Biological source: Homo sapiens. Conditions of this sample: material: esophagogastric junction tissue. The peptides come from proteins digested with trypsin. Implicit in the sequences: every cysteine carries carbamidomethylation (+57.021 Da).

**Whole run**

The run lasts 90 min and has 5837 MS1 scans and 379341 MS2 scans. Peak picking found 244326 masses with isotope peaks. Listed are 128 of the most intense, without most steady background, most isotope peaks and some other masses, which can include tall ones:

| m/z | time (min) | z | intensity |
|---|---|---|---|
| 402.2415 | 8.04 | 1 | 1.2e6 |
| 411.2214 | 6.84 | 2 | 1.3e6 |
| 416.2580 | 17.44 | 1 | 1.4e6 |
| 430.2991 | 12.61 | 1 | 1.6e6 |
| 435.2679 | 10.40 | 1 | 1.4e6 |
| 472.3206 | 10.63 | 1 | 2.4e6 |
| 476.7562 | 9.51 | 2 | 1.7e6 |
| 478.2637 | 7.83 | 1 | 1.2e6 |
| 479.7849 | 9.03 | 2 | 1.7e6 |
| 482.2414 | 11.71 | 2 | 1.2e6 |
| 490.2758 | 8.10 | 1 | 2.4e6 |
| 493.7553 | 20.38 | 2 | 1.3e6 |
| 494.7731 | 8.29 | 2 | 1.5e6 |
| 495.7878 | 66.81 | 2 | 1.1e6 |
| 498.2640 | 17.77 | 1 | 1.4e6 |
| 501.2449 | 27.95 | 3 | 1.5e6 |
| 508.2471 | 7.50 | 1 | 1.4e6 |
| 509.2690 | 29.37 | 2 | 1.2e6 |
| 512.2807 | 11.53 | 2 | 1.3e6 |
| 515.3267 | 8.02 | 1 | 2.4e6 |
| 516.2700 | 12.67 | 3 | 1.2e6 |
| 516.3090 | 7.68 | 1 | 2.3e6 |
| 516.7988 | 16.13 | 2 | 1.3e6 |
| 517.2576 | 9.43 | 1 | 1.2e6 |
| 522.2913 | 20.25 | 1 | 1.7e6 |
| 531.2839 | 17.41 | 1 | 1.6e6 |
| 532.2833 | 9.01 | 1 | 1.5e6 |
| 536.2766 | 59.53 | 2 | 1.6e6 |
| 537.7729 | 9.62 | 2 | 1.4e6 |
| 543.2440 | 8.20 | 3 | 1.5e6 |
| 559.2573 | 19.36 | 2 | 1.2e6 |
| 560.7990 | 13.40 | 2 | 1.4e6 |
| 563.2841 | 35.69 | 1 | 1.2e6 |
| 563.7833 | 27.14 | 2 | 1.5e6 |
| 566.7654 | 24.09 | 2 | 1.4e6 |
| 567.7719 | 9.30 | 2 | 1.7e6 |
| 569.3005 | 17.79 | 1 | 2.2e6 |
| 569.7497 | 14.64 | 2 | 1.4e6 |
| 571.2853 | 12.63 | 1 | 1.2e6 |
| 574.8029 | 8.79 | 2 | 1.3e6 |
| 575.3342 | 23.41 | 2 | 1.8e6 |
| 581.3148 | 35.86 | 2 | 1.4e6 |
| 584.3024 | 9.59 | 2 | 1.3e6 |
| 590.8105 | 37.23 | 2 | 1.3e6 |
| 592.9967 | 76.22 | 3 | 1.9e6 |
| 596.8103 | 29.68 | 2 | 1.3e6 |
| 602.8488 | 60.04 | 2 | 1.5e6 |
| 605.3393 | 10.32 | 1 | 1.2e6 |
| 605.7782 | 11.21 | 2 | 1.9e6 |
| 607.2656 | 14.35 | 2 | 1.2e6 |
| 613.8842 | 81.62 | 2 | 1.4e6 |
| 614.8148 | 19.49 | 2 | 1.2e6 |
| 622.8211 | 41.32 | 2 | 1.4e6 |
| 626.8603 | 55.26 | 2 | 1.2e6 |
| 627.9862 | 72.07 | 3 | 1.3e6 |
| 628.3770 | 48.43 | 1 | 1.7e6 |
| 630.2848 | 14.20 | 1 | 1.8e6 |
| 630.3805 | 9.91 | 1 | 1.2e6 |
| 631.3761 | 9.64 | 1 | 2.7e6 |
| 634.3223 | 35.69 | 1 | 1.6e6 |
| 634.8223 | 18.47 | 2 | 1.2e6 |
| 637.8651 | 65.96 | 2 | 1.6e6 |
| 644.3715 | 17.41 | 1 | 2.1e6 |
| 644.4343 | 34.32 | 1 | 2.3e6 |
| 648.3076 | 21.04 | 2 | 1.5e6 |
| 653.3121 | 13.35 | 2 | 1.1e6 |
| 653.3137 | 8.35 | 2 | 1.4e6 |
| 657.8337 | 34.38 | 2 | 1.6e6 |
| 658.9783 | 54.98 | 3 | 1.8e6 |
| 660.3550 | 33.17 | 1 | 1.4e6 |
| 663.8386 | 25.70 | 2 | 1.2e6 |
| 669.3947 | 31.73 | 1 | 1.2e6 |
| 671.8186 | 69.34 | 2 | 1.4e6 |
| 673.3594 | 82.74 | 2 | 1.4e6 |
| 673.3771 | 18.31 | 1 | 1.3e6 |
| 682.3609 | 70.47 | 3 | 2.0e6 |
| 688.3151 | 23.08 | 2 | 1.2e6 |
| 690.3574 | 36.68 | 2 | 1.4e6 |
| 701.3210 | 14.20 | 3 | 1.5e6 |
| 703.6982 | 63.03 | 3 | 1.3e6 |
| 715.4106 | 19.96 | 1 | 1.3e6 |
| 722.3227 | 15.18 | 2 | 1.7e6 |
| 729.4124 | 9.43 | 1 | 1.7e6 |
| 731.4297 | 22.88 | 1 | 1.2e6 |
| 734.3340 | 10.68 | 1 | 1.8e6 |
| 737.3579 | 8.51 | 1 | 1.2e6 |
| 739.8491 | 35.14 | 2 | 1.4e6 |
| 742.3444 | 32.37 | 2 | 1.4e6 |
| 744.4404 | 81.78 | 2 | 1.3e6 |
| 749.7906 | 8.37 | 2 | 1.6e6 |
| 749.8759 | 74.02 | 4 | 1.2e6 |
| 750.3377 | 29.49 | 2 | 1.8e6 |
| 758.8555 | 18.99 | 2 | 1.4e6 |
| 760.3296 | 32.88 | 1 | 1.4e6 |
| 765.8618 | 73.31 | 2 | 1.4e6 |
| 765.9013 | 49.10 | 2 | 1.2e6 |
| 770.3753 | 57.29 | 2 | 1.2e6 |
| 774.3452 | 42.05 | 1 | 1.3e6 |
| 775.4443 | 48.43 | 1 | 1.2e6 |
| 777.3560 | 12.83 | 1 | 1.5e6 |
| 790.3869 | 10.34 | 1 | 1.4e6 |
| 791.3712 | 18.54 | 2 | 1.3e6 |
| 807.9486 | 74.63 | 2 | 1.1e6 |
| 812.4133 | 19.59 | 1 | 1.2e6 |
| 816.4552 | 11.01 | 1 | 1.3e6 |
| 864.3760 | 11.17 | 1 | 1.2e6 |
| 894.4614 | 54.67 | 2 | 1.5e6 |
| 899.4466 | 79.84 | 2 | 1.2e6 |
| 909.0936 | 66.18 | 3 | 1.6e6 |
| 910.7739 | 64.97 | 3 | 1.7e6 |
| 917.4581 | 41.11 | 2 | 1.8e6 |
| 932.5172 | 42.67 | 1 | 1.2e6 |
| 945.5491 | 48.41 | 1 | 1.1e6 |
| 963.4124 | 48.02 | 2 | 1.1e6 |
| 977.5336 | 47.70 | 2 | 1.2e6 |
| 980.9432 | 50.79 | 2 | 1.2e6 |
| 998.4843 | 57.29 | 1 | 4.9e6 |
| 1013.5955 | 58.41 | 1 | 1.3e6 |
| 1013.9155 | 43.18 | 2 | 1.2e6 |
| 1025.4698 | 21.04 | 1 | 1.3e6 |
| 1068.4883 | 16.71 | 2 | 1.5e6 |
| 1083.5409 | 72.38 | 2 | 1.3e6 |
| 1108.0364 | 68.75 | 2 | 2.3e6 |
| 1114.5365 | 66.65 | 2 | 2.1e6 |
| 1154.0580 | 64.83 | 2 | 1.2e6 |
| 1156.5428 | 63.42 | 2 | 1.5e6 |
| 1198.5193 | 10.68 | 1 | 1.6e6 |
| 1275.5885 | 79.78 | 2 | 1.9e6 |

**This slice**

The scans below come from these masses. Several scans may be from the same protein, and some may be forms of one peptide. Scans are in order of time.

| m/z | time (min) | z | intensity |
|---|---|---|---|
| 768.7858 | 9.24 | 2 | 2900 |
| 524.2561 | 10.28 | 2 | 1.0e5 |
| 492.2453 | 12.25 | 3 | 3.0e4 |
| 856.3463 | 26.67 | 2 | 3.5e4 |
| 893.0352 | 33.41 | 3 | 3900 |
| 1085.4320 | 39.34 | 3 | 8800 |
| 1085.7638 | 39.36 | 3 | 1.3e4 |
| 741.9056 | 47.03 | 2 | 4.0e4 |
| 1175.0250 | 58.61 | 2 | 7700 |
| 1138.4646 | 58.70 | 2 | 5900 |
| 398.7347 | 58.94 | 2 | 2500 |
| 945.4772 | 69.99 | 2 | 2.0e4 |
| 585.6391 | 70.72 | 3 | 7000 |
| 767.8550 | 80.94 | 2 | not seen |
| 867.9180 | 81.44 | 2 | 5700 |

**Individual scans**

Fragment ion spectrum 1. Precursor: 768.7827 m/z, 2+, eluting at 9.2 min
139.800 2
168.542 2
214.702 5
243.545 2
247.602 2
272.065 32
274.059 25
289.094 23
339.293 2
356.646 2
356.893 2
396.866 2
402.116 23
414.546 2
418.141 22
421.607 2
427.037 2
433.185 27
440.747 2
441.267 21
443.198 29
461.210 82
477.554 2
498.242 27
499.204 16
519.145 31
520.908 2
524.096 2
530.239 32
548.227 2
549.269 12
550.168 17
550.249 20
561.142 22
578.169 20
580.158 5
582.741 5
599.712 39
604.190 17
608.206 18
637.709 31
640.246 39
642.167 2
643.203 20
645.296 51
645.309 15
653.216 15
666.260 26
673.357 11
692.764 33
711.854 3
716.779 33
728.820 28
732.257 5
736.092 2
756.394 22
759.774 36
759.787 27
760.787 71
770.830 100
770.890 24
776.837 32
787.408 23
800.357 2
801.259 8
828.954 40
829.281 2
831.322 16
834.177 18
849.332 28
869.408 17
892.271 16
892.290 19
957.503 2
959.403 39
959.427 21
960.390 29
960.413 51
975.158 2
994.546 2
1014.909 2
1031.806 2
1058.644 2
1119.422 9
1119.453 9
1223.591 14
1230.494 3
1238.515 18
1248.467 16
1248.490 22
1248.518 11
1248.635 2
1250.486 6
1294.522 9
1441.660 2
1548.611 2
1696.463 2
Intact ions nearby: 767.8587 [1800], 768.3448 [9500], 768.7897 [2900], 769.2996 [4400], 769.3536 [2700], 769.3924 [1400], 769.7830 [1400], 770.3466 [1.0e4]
Proposed peptides: {"CQECPGCPSPCGK": 0.98}
Source protein: Integrin beta-2 (ITGB2, P05107)
Peak annotations:
m/z 461.210: y4
m/z 645.296: y6
m/z 959.403: y9
m/z 1119.453: y10
m/z 1248.490: y11
m/z 289.094: b2
m/z 418.141: b3
m/z 578.169: b4
m/z 732.257: b6
m/z 892.271: b7
m/z 530.239: y5-H2O
m/z 1230.494: y11-H2O
m/z 272.065: b2-NH3
m/z 561.142: b4-NH3
m/z 759.787: p-H2O²⁺

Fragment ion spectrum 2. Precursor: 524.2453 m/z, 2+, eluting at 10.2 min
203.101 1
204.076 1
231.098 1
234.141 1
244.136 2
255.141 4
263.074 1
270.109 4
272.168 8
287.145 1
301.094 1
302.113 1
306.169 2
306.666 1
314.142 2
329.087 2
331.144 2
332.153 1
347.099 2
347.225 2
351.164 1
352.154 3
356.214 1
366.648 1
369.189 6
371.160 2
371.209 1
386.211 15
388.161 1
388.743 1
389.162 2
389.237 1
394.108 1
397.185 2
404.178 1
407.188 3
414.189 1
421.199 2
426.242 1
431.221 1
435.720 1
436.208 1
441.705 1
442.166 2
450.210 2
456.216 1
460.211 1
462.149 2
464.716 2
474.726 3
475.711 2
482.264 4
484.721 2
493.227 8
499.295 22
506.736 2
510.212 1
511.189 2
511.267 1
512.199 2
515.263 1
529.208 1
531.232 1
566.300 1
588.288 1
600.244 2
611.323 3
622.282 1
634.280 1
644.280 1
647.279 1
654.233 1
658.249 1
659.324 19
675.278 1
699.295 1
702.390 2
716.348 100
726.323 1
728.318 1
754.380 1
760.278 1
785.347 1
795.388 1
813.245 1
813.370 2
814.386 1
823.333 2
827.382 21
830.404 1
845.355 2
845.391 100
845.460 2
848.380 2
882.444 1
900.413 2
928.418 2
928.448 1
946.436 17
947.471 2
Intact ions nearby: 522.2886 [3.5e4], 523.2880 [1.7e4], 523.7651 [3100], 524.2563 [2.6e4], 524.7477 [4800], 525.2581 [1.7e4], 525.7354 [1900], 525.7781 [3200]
Proposed peptides: {"TTEGCLNPR": 0.99}
Source protein: Integrin beta-2 (ITGB2, P05107)
Peak annotations:
m/z 272.168: y2
m/z 386.211: y3
m/z 499.295: y4
m/z 659.324: y5
m/z 716.348: y6
m/z 845.391: y7
m/z 946.436: y8
m/z 203.101: b2
m/z 389.162: b4
m/z 255.141: y2-NH3
m/z 369.189: y3-NH3
m/z 482.264: y4-NH3
m/z 827.382: y7-H2O
m/z 414.189: y7-H2O²⁺
m/z 928.418: y8-H2O
m/z 464.716: y8-H2O²⁺
m/z 231.098: int TE
m/z 329.087: int EGC-H2O
m/z 331.144: int GCL
m/z 347.099: int EGC
m/z 388.161: int CLN

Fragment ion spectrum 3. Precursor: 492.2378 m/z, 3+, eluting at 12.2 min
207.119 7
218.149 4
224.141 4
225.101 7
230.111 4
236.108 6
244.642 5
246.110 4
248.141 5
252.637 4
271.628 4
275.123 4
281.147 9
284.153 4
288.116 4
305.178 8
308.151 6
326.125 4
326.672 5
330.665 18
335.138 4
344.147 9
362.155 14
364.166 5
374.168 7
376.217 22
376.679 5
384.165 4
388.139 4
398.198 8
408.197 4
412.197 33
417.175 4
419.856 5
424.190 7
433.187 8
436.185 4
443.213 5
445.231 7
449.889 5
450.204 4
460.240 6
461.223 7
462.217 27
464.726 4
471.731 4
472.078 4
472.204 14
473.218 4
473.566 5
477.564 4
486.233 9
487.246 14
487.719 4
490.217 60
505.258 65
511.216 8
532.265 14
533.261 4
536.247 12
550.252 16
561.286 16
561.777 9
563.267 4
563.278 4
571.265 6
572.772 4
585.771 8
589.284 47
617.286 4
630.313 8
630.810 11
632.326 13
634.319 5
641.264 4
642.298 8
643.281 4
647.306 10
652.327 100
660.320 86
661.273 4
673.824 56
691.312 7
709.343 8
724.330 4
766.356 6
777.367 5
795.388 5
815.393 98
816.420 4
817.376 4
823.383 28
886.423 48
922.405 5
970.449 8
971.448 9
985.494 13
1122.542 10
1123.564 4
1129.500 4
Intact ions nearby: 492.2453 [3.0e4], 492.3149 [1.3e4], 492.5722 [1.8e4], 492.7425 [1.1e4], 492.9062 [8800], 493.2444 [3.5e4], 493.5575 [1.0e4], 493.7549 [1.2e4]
Proposed peptides: no confident match

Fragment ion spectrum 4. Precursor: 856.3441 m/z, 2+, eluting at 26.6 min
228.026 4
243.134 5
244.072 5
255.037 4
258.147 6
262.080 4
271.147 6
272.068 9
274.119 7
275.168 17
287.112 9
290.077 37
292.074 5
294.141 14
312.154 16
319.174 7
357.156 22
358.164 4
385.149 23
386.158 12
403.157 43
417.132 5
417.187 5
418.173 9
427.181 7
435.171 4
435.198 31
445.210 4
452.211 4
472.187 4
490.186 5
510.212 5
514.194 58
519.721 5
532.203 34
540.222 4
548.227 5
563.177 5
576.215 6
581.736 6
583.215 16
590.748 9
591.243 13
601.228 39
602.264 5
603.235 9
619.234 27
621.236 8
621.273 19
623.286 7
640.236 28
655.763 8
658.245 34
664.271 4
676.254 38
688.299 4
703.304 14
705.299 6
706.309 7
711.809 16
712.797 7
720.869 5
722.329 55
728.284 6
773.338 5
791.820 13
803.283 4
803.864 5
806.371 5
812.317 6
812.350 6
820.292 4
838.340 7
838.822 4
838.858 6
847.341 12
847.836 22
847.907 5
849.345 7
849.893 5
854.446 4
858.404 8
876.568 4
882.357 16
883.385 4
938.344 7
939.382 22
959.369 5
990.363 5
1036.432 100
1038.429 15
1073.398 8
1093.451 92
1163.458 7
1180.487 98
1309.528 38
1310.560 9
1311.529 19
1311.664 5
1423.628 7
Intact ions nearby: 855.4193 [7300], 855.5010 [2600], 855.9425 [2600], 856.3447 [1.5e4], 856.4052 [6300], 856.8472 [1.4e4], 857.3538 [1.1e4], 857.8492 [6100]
Proposed peptides: {"ECIESGPGCTWCQK": 0.99}
Source protein: Integrin beta-2 (ITGB2, P05107)
Peak annotations:
m/z 275.168: y2
m/z 435.198: y3
m/z 621.273: y4
m/z 722.329: y5
m/z 882.357: y6
m/z 939.382: y7
m/z 1036.432: y8
m/z 1093.451: y9
m/z 1180.487: y10
m/z 590.748: y10²⁺
m/z 1309.528: y11
m/z 711.809: y12²⁺
m/z 791.820: y13²⁺
m/z 290.077: b2
m/z 403.157: b3
m/z 532.203: b4
m/z 619.234: b5
m/z 676.254: b6
m/z 990.363: b9
m/z 258.147: y2-NH3
m/z 417.187: y3-H2O
m/z 418.173: y3-NH3
m/z 705.299: y5-NH3
m/z 510.212: y8-NH3²⁺
m/z 1163.458: y10-NH3
m/z 581.736: y10-H2O²⁺
m/z 703.304: y12-NH3²⁺
m/z 272.068: b2-H2O
m/z 385.149: b3-H2O
m/z 514.194: b4-H2O
m/z 601.228: b5-H2O
m/z 658.245: b6-H2O
m/z 812.317: b8-H2O
m/z 1073.398: b10-H2O
m/z 591.243: a5
m/z 847.341: p-H2O²⁺
m/z 847.836: p-NH3²⁺
m/z 243.134: int IE
m/z 274.119: int CI

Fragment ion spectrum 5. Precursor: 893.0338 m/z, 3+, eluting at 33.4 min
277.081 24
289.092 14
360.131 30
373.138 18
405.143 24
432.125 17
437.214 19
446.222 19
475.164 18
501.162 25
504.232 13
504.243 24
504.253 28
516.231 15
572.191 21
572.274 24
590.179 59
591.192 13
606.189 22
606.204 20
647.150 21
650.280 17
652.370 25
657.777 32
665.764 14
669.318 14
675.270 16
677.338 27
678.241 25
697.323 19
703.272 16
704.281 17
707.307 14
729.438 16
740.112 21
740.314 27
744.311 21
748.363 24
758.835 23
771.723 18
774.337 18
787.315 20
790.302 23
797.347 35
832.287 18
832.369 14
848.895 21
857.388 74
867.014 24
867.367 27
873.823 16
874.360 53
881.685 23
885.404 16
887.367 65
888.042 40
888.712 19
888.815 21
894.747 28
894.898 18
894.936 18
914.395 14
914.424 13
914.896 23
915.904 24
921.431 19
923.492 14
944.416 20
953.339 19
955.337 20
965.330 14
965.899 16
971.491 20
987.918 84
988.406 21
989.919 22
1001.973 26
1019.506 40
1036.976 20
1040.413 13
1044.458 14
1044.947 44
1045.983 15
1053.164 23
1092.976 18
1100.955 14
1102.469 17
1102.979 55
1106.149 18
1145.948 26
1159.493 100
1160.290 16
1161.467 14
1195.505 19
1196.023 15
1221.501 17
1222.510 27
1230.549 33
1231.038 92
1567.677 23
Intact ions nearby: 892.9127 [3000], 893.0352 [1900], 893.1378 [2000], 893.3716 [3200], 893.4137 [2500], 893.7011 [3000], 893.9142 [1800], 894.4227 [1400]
Proposed peptides: {"GCAADDIM[+15.9949]DPTSLAETQEDHN[+0.9840]GGQK": 0.55}
Source protein: Integrin beta-2 (ITGB2, P05107), if the peptide is right
Peak annotations:
m/z 504.243: y5
m/z 657.777: y12²⁺
m/z 914.395: y17²⁺
m/z 987.918: y18²⁺
m/z 1044.458: y19²⁺
m/z 1159.493: y21²⁺
m/z 1230.549: y23²⁺
m/z 289.092: b3
m/z 360.131: b4
m/z 475.164: b5
m/z 590.179: b6
m/z 703.272: b7
m/z 965.330: b9
m/z 867.367: y8-H2O
m/z 1092.976: y20-H2O²⁺
m/z 1221.501: y23-H2O²⁺
m/z 832.287: b8-H2O
m/z 675.270: a7
m/z 887.367: p-NH3³⁺
m/z 914.896: y17²⁺+i

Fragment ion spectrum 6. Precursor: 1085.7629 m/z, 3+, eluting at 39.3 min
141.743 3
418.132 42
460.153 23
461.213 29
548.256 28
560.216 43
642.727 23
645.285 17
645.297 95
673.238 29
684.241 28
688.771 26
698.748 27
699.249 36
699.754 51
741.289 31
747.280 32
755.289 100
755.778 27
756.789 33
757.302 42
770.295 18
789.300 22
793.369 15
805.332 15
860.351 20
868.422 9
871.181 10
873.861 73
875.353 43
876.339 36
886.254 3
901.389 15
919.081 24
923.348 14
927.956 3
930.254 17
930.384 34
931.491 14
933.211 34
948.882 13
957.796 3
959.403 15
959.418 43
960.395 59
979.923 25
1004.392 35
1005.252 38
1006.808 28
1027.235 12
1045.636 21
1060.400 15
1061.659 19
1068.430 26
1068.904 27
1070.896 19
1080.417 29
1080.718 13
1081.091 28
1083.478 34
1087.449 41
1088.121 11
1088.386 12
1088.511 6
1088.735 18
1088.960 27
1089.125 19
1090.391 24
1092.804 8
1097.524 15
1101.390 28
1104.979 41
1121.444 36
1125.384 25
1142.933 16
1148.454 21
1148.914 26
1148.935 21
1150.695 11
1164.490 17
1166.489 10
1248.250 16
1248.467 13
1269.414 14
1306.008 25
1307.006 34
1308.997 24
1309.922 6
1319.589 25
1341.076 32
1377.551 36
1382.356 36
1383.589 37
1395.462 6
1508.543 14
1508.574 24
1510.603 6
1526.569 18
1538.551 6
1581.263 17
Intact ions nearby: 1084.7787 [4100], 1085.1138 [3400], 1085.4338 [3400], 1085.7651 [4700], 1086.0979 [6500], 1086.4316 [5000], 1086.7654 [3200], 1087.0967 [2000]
Proposed peptides: {"CNVCECHSGYQLPLCQECPGCPSPCGK picked at isotope +1": 0.45, "CN[+0.9840]VCECHSGYQLPLCQECPGCPSPCGK": 0.30, "CNVCECHSGYQ[+0.9840]LPLCQECPGCPSPCGK": 0.10}
Source protein: Integrin beta-2 (ITGB2, P05107)
Peak annotations for the leading candidate:
m/z 461.213: y4
m/z 548.256: y5
m/z 645.297: y6
m/z 805.332: y7
m/z 959.403: y9
m/z 560.216: y10²⁺
m/z 1248.467: y11
m/z 688.771: y12²⁺
m/z 873.861: y15²⁺
m/z 930.384: y16²⁺
m/z 1395.462: b11
m/z 1508.574: b12
m/z 1068.430: b17²⁺
m/z 1148.454: b18²⁺

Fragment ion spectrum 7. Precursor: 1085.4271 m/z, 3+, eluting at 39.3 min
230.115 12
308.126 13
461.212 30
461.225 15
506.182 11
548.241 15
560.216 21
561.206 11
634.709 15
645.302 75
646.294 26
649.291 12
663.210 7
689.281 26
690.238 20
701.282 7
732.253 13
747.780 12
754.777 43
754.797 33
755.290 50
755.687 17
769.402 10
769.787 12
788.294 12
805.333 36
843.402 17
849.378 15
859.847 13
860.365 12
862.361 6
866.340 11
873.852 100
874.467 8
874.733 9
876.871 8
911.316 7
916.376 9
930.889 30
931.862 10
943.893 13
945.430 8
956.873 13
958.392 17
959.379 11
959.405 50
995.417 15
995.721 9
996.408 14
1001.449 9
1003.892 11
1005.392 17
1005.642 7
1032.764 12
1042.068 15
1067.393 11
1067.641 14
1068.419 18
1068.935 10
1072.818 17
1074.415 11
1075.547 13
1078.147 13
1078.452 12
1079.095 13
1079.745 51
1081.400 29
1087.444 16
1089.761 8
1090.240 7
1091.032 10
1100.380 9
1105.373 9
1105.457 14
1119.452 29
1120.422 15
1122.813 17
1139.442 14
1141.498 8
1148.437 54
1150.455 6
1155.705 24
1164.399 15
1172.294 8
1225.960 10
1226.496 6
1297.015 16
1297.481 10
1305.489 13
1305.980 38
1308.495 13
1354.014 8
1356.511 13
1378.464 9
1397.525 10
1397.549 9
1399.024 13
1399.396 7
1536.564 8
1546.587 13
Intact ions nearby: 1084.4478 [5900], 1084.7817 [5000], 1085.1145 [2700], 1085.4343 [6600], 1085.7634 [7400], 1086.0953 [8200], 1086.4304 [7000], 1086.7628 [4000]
Compared with scan 1, this peptide measures about 1717.71 Da heavier. Shared peaks include that scan's y4, y6, y9 and y10.
Proposed peptides: {"CNVCECHSGYQLPLCQECPGCPSPCGK": 0.90}
Source protein: Integrin beta-2 (ITGB2, P05107)
Peak annotations:
m/z 461.212: y4
m/z 548.241: y5
m/z 645.302: y6
m/z 805.333: y7
m/z 862.361: y8
m/z 959.405: y9
m/z 1119.452: y10
m/z 560.216: y10²⁺
m/z 1536.564: y13
m/z 873.852: y15²⁺
m/z 663.210: b5
m/z 754.797: b12²⁺
m/z 859.847: b14²⁺
m/z 1003.892: b16²⁺
m/z 1068.419: b17²⁺
m/z 1148.437: b18²⁺
m/z 1305.489: b21²⁺
m/z 1354.014: b22²⁺
m/z 1397.525: b23²⁺
m/z 788.294: y7-NH3
m/z 1378.464: b11-NH3
m/z 1139.442: b18-H2O²⁺
m/z 1079.745: p-NH3³⁺
m/z 1305.980: b21²⁺+i

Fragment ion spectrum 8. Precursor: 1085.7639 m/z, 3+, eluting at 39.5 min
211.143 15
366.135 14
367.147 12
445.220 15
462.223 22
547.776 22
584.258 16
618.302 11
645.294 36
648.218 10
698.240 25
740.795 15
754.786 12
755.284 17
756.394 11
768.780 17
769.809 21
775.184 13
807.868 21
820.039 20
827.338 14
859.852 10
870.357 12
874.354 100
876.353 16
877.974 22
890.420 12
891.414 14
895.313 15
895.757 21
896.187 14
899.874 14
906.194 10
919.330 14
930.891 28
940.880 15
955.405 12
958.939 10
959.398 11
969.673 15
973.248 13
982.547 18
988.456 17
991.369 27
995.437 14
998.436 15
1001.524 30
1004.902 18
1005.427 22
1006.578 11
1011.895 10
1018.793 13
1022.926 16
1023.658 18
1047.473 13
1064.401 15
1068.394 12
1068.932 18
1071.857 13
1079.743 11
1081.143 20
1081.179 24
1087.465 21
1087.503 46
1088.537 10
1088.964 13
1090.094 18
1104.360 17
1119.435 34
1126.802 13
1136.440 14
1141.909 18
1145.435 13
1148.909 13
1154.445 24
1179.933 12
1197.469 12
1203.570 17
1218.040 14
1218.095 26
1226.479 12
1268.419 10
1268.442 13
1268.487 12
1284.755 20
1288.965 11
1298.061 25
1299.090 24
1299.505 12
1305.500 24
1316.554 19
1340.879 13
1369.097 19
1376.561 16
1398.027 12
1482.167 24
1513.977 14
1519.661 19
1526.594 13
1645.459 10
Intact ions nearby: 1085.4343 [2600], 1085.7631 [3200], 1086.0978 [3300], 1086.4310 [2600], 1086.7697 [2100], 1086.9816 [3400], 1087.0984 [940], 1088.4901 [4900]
Proposed peptides: {"CNVCECHSGYQLPLCQECPGCPSPCGK picked at isotope +1": 0.30, "CNVCECHSGYQLPLCQ[+0.9840]ECPGCPSPCGK": 0.15}
Source protein: Integrin beta-2 (ITGB2, P05107), if the peptide is right
Peak annotations for the leading candidate:
m/z 645.294: y6
m/z 959.398: y9
m/z 1119.435: y10
m/z 1376.561: y12
m/z 768.780: y13²⁺
m/z 1104.360: b9
m/z 698.240: b11²⁺
m/z 754.786: b12²⁺
m/z 859.852: b14²⁺
m/z 1305.500: b21²⁺
m/z 1079.743: p-NH3³⁺
m/z 755.284: b12²⁺+i

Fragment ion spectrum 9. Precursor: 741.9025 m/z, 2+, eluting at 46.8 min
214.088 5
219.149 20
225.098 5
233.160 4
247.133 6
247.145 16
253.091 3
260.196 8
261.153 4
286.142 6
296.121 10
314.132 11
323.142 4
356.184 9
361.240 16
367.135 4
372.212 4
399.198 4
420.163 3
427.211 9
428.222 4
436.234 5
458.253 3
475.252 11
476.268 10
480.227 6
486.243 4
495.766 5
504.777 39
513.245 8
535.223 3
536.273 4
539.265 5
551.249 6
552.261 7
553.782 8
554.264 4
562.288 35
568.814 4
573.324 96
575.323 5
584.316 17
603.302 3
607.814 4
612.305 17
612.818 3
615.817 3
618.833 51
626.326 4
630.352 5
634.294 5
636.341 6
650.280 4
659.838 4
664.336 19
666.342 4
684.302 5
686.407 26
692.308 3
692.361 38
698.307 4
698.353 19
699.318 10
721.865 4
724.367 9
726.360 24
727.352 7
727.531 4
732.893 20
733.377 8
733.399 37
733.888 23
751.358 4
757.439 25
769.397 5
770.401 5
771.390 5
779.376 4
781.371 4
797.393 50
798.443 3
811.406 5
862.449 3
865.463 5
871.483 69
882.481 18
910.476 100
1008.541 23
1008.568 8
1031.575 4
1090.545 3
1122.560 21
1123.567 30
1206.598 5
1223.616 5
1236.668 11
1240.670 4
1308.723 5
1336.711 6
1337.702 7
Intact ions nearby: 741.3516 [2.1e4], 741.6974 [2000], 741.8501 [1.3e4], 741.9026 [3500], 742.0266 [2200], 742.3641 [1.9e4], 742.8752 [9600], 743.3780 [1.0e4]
Proposed peptides: {"VFLDHNALPDTLK": 0.99}
Source protein: Integrin beta-2 (ITGB2, P05107)
Peak annotations:
m/z 260.196: y2
m/z 361.240: y3
m/z 476.268: y4
m/z 573.324: y5
m/z 686.407: y6
m/z 757.439: y7
m/z 871.483: y8
m/z 1008.541: y9
m/z 504.777: y9²⁺
m/z 1123.567: y10
m/z 562.288: y10²⁺
m/z 1236.668: y11
m/z 618.833: y11²⁺
m/z 692.361: y12²⁺
m/z 247.145: b2
m/z 475.252: b4
m/z 612.305: b5
m/z 726.360: b6
m/z 797.393: b7
m/z 399.198: b7²⁺
m/z 910.476: b8
m/z 1122.560: b10
m/z 1223.616: b11
m/z 1336.711: b12
m/z 458.253: y4-H2O
m/z 553.782: y10-NH3²⁺
m/z 779.376: b7-H2O
m/z 495.766: b9-NH3²⁺
m/z 1206.598: b11-NH3
m/z 603.302: b11-H2O²⁺
m/z 659.838: b12-H2O²⁺
m/z 219.149: a2
m/z 584.316: a5
m/z 769.397: a7
m/z 882.481: a8
m/z 732.893: p-H2O²⁺
m/z 733.377: p-NH3²⁺
m/z 225.098: int DH-CO
m/z 253.091: int DH
m/z 296.121: int PDT-H2O
m/z 314.132: int PDT
m/z 367.135: int DHN
m/z 513.245: int FLDH

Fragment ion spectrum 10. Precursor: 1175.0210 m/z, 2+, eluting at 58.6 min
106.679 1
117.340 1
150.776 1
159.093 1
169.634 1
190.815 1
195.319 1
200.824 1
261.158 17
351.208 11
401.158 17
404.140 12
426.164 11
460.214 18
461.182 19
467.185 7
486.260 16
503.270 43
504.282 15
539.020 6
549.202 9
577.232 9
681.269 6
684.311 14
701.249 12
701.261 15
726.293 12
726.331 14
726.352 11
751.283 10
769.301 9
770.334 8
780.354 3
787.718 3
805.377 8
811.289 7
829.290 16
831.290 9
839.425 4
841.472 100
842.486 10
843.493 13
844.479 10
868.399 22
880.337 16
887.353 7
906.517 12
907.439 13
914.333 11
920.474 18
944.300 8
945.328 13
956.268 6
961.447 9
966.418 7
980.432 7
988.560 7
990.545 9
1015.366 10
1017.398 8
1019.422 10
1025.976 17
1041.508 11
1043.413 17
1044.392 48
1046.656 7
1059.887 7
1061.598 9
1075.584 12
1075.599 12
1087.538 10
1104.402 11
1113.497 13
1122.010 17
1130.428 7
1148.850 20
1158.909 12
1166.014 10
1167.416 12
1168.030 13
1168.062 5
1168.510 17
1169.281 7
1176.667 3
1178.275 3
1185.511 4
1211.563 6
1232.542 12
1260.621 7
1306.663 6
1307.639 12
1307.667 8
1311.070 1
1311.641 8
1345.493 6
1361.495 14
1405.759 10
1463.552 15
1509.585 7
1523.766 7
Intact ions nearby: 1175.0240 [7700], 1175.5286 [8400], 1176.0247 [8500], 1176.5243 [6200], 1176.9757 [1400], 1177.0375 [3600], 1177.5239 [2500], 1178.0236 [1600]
Proposed peptides: {"YDEEYEDVSGSSFPQIEINK": 0.90}
Source protein: DnaJ homolog subfamily C member 11 (DNAJC11, Q9NVH1)
Peak annotations:
m/z 261.158: y2
m/z 841.472: y7
m/z 988.560: y8
m/z 1075.584: y9
m/z 1306.663: y12
m/z 1405.759: y13
m/z 829.290: b6
m/z 944.300: b7
m/z 1130.428: b9
m/z 1361.495: b12
m/z 486.260: y4-NH3
m/z 811.289: b6-H2O
m/z 1166.014: p-H2O²⁺
m/z 1307.667: y12+i

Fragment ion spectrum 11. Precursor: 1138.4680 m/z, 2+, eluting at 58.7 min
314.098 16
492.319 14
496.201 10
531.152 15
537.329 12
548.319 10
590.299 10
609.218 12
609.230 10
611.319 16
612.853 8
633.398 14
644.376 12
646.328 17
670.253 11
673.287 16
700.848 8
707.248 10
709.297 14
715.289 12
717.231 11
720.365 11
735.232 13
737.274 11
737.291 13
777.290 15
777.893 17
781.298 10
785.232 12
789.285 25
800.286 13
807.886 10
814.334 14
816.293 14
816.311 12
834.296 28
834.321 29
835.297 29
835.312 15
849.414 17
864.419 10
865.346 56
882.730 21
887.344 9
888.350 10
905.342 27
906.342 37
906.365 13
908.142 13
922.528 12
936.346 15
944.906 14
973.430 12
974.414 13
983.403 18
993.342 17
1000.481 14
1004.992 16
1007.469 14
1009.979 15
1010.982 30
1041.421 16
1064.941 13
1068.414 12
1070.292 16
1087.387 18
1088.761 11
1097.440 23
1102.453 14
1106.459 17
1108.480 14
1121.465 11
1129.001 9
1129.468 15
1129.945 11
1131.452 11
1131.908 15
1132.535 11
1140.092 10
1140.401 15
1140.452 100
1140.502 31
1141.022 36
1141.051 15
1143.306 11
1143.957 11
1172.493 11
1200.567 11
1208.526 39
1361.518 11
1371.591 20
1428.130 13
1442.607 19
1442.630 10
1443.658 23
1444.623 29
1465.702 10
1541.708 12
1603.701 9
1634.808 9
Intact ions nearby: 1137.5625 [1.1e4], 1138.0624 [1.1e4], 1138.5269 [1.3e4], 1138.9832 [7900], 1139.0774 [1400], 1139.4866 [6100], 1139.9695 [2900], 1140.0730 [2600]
Proposed peptides: {"DSEGCWVAYTLEQQDGM[+15.9949]DR": 0.90}
Source protein: Integrin beta-2 (ITGB2, P05107)
Peak annotations:
m/z 609.230: y5
m/z 737.291: y6
m/z 865.346: y7
m/z 1208.526: y10
m/z 1371.591: y11
m/z 1442.630: y12
m/z 1541.708: y13
m/z 735.232: b6
m/z 834.321: b7
m/z 905.342: b8
m/z 1068.414: b9
m/z 314.098: b3-H2O
m/z 531.152: b5-H2O
m/z 717.231: b6-H2O
m/z 816.293: b7-H2O
m/z 887.344: b8-H2O
m/z 707.248: a6
m/z 1129.468: p-H2O²⁺
m/z 1129.945: p-NH3²⁺

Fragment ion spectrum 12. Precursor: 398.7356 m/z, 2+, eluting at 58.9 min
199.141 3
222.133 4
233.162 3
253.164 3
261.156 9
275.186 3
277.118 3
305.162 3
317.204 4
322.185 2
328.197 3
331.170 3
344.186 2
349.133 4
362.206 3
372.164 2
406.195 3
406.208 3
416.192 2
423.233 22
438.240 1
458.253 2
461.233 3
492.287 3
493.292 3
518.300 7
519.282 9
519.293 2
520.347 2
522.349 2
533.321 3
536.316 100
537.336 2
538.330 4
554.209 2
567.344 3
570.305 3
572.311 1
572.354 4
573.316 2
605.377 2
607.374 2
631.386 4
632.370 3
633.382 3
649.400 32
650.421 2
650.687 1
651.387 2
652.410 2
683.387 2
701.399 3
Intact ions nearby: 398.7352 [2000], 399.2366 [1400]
Proposed peptides: no reliable match

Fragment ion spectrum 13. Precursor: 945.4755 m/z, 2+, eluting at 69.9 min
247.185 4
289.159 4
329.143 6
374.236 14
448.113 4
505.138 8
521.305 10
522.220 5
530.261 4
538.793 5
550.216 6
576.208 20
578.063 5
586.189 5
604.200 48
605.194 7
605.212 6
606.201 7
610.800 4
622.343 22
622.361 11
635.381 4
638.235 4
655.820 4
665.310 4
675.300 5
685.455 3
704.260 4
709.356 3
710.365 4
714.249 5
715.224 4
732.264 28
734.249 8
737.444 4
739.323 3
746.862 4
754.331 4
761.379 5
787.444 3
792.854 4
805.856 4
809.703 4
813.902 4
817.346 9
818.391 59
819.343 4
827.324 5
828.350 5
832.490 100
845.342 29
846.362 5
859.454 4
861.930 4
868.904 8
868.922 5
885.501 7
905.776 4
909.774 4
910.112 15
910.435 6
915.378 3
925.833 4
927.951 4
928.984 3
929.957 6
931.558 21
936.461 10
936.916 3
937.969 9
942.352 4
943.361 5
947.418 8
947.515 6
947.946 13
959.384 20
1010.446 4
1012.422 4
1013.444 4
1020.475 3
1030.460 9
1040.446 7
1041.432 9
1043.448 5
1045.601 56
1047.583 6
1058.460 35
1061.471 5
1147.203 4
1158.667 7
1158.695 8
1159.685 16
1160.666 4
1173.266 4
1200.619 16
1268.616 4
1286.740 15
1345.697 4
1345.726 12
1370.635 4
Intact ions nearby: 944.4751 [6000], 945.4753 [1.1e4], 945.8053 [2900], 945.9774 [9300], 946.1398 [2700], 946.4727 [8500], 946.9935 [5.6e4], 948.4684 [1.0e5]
Proposed peptides: {"GDCDGVQINVPITFQVK": 0.99}
Source protein: Integrin beta-2 (ITGB2, P05107)
Peak annotations:
m/z 374.236: y3
m/z 521.305: y4
m/z 622.361: y5
m/z 832.490: y7
m/z 931.558: y8
m/z 1045.601: y9
m/z 1158.695: y10
m/z 1286.740: y11
m/z 859.454: y15²⁺
m/z 448.113: b4
m/z 505.138: b5
m/z 604.200: b6
m/z 732.264: b7
m/z 845.342: b8
m/z 959.384: b9
m/z 1058.460: b10
m/z 586.189: b6-H2O
m/z 714.249: b7-H2O
m/z 715.224: b7-NH3
m/z 827.324: b8-H2O
m/z 942.352: b9-NH3
m/z 1040.446: b10-H2O
m/z 1041.432: b10-NH3
m/z 576.208: a6
m/z 704.260: a7
m/z 817.346: a8
m/z 1030.460: a10
m/z 936.461: p-H2O²⁺
m/z 943.361: b9-NH3+i

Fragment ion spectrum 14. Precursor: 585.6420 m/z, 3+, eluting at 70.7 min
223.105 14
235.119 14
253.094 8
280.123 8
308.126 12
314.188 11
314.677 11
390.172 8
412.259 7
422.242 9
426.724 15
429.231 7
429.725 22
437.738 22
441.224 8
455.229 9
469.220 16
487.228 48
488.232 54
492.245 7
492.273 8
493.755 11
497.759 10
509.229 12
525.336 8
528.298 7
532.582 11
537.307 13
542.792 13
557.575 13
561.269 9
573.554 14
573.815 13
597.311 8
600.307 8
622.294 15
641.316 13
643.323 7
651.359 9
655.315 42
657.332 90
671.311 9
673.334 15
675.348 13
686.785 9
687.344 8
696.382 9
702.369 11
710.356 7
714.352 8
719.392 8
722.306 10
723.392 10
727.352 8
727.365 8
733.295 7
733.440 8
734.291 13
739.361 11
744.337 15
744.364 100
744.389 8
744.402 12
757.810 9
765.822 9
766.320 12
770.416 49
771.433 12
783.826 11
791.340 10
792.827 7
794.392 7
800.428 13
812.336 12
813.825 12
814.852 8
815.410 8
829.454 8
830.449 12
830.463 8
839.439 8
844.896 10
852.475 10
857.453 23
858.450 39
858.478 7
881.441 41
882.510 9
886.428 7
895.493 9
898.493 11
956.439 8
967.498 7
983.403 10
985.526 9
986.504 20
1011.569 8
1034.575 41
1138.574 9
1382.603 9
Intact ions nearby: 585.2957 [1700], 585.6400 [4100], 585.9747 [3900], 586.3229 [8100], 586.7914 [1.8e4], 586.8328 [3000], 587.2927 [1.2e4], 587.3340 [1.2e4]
Proposed peptides: {"TSHFTVALQLGIPHSF": 0.99}
Source protein: DnaJ homolog subfamily C member 11 (DNAJC11, Q9NVH1)
Peak annotations:
m/z 390.172: y3
m/z 487.228: y4
m/z 600.307: y5
m/z 657.332: y6
m/z 770.416: y7
m/z 898.493: y8
m/z 1011.569: y9
m/z 673.334: b6
m/z 744.364: b7
m/z 857.453: b8
m/z 429.231: b8²⁺
m/z 985.526: b9
m/z 469.220: y4-H2O
m/z 881.441: y8-NH3
m/z 441.224: y8-NH3²⁺
m/z 655.315: b6-H2O
m/z 839.439: b8-H2O
m/z 967.498: b9-H2O
m/z 1138.574: b11-NH3
m/z 829.454: a8

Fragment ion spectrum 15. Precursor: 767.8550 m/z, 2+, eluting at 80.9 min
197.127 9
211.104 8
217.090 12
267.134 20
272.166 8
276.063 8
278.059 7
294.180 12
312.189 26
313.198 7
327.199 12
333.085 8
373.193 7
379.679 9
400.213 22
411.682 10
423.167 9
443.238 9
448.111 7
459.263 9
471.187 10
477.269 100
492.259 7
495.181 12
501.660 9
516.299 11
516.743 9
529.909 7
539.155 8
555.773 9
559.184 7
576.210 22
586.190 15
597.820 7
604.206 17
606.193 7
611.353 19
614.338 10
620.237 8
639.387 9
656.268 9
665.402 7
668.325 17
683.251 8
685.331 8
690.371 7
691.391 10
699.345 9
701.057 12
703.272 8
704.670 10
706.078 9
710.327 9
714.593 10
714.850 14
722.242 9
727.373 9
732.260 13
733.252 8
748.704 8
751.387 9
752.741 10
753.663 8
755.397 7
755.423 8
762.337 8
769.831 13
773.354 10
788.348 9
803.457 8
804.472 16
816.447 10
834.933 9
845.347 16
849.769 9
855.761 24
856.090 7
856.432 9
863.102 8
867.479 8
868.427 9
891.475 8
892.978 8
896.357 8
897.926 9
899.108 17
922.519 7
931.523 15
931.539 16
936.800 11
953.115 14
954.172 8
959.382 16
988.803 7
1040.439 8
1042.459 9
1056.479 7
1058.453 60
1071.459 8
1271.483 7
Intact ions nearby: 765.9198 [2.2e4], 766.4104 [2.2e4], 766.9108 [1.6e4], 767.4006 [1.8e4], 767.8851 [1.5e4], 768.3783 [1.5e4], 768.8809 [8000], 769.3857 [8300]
Relative to scan 13, this peptide measures about 355.24 Da lighter. The peaks in common include that scan's b4, b6, b7, b8, b9 and b10. Moved by the same mass: that scan's y9 to 690.371 (y6 here), y10 to 803.457 (y7 here).
Proposed peptides: {"GDCDGVQINVPITF": 0.99}
Source protein: Integrin beta-2 (ITGB2, P05107)
Peak annotations:
m/z 267.134: y2
m/z 477.269: y4
m/z 690.371: y6
m/z 803.457: y7
m/z 931.523: y8
m/z 333.085: b3
m/z 448.111: b4
m/z 604.206: b6
m/z 732.260: b7
m/z 845.347: b8
m/z 959.382: b9
m/z 1058.453: b10
m/z 459.263: y4-H2O
m/z 586.190: b6-H2O
m/z 1040.439: b10-H2O
m/z 576.210: a6
m/z 294.180: int PIT-H2O
m/z 312.189: int PIT
m/z 327.199: int INV

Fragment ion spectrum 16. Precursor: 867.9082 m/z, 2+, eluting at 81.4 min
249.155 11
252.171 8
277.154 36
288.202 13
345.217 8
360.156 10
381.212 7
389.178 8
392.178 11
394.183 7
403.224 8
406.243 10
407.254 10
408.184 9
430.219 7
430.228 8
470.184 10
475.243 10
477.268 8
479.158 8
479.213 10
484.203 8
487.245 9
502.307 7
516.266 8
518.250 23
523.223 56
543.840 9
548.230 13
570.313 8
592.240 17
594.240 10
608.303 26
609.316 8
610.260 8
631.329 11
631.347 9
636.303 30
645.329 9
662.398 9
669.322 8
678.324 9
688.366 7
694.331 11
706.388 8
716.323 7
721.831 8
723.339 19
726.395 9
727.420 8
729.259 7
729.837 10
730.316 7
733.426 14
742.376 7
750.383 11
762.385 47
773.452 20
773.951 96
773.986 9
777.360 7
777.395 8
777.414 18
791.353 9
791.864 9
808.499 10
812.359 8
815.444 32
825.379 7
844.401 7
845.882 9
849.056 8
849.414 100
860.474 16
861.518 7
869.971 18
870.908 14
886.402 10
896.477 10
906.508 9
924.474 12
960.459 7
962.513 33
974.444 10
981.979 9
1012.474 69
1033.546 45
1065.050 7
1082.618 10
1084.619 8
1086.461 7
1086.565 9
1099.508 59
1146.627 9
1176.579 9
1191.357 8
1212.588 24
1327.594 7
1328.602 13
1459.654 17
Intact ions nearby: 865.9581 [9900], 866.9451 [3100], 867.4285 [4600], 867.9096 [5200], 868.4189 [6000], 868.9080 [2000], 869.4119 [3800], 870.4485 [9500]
Proposed peptides: {"YLMDLSYSMLDDLR": 0.99}
Source protein: Integrin beta-2 (ITGB2, P05107)
Peak annotations:
m/z 288.202: y2
m/z 403.224: y3
m/z 518.250: y4
m/z 631.347: y5
m/z 762.385: y6
m/z 849.414: y7
m/z 1012.474: y8
m/z 1099.508: y9
m/z 1212.588: y10
m/z 729.837: y12²⁺
m/z 277.154: b2
m/z 523.223: b4
m/z 636.303: b5
m/z 723.339: b6
m/z 886.402: b7
m/z 777.360: y13-H2O²⁺
m/z 1086.461: b9-H2O
m/z 249.155: a2
m/z 360.156: int LMD
m/z 479.213: int DLSY

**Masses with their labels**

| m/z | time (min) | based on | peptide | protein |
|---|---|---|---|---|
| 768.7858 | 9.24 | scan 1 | CQECPGCPSPCGK | ITGB2 |
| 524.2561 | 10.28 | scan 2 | TTEGCLNPR | ITGB2 |
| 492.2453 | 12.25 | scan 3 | unlabelled | - |
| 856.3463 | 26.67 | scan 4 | ECIESGPGCTWCQK | ITGB2 |
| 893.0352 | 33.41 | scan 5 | GCAADDIM[+15.9949]DPTSLAETQEDHN[+0.9840]GGQK (uncertain) | ITGB2, if the peptide is right |
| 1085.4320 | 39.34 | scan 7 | CNVCECHSGYQLPLCQECPGCPSPCGK | ITGB2 |
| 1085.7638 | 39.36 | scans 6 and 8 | CNVCECHSGYQLPLCQECPGCPSPCGK picked at isotope +1 (modification uncertain) | ITGB2 |
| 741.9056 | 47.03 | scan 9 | VFLDHNALPDTLK | ITGB2 |
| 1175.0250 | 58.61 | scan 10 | YDEEYEDVSGSSFPQIEINK | DNAJC11 |
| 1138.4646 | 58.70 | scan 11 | DSEGCWVAYTLEQQDGM[+15.9949]DR | ITGB2 |
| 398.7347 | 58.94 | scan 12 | unlabelled | - |
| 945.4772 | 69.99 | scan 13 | GDCDGVQINVPITFQVK | ITGB2 |
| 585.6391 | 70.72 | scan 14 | TSHFTVALQLGIPHSF | DNAJC11 |
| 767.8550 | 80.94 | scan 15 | GDCDGVQINVPITF | ITGB2 |
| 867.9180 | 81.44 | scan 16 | YLMDLSYSMLDDLR | ITGB2 |

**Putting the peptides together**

- Scans 1, 2, 4, 6, 7, 9, 11, 13, 15 and 16: 9 peptides of Integrin beta-2 (ITGB2, P05107). These scans cover residues 35-48, 131-144, 367-379, 398-414, 578-586, 598-624 and 666-684 of its 769 residues. Scans 5 and 8 may belong here too.
- Scans 10 and 14: 2 peptides of DnaJ homolog subfamily C member 11 (DNAJC11, Q9NVH1). These scans cover residues 142-161 and 290-305 of its 559 residues.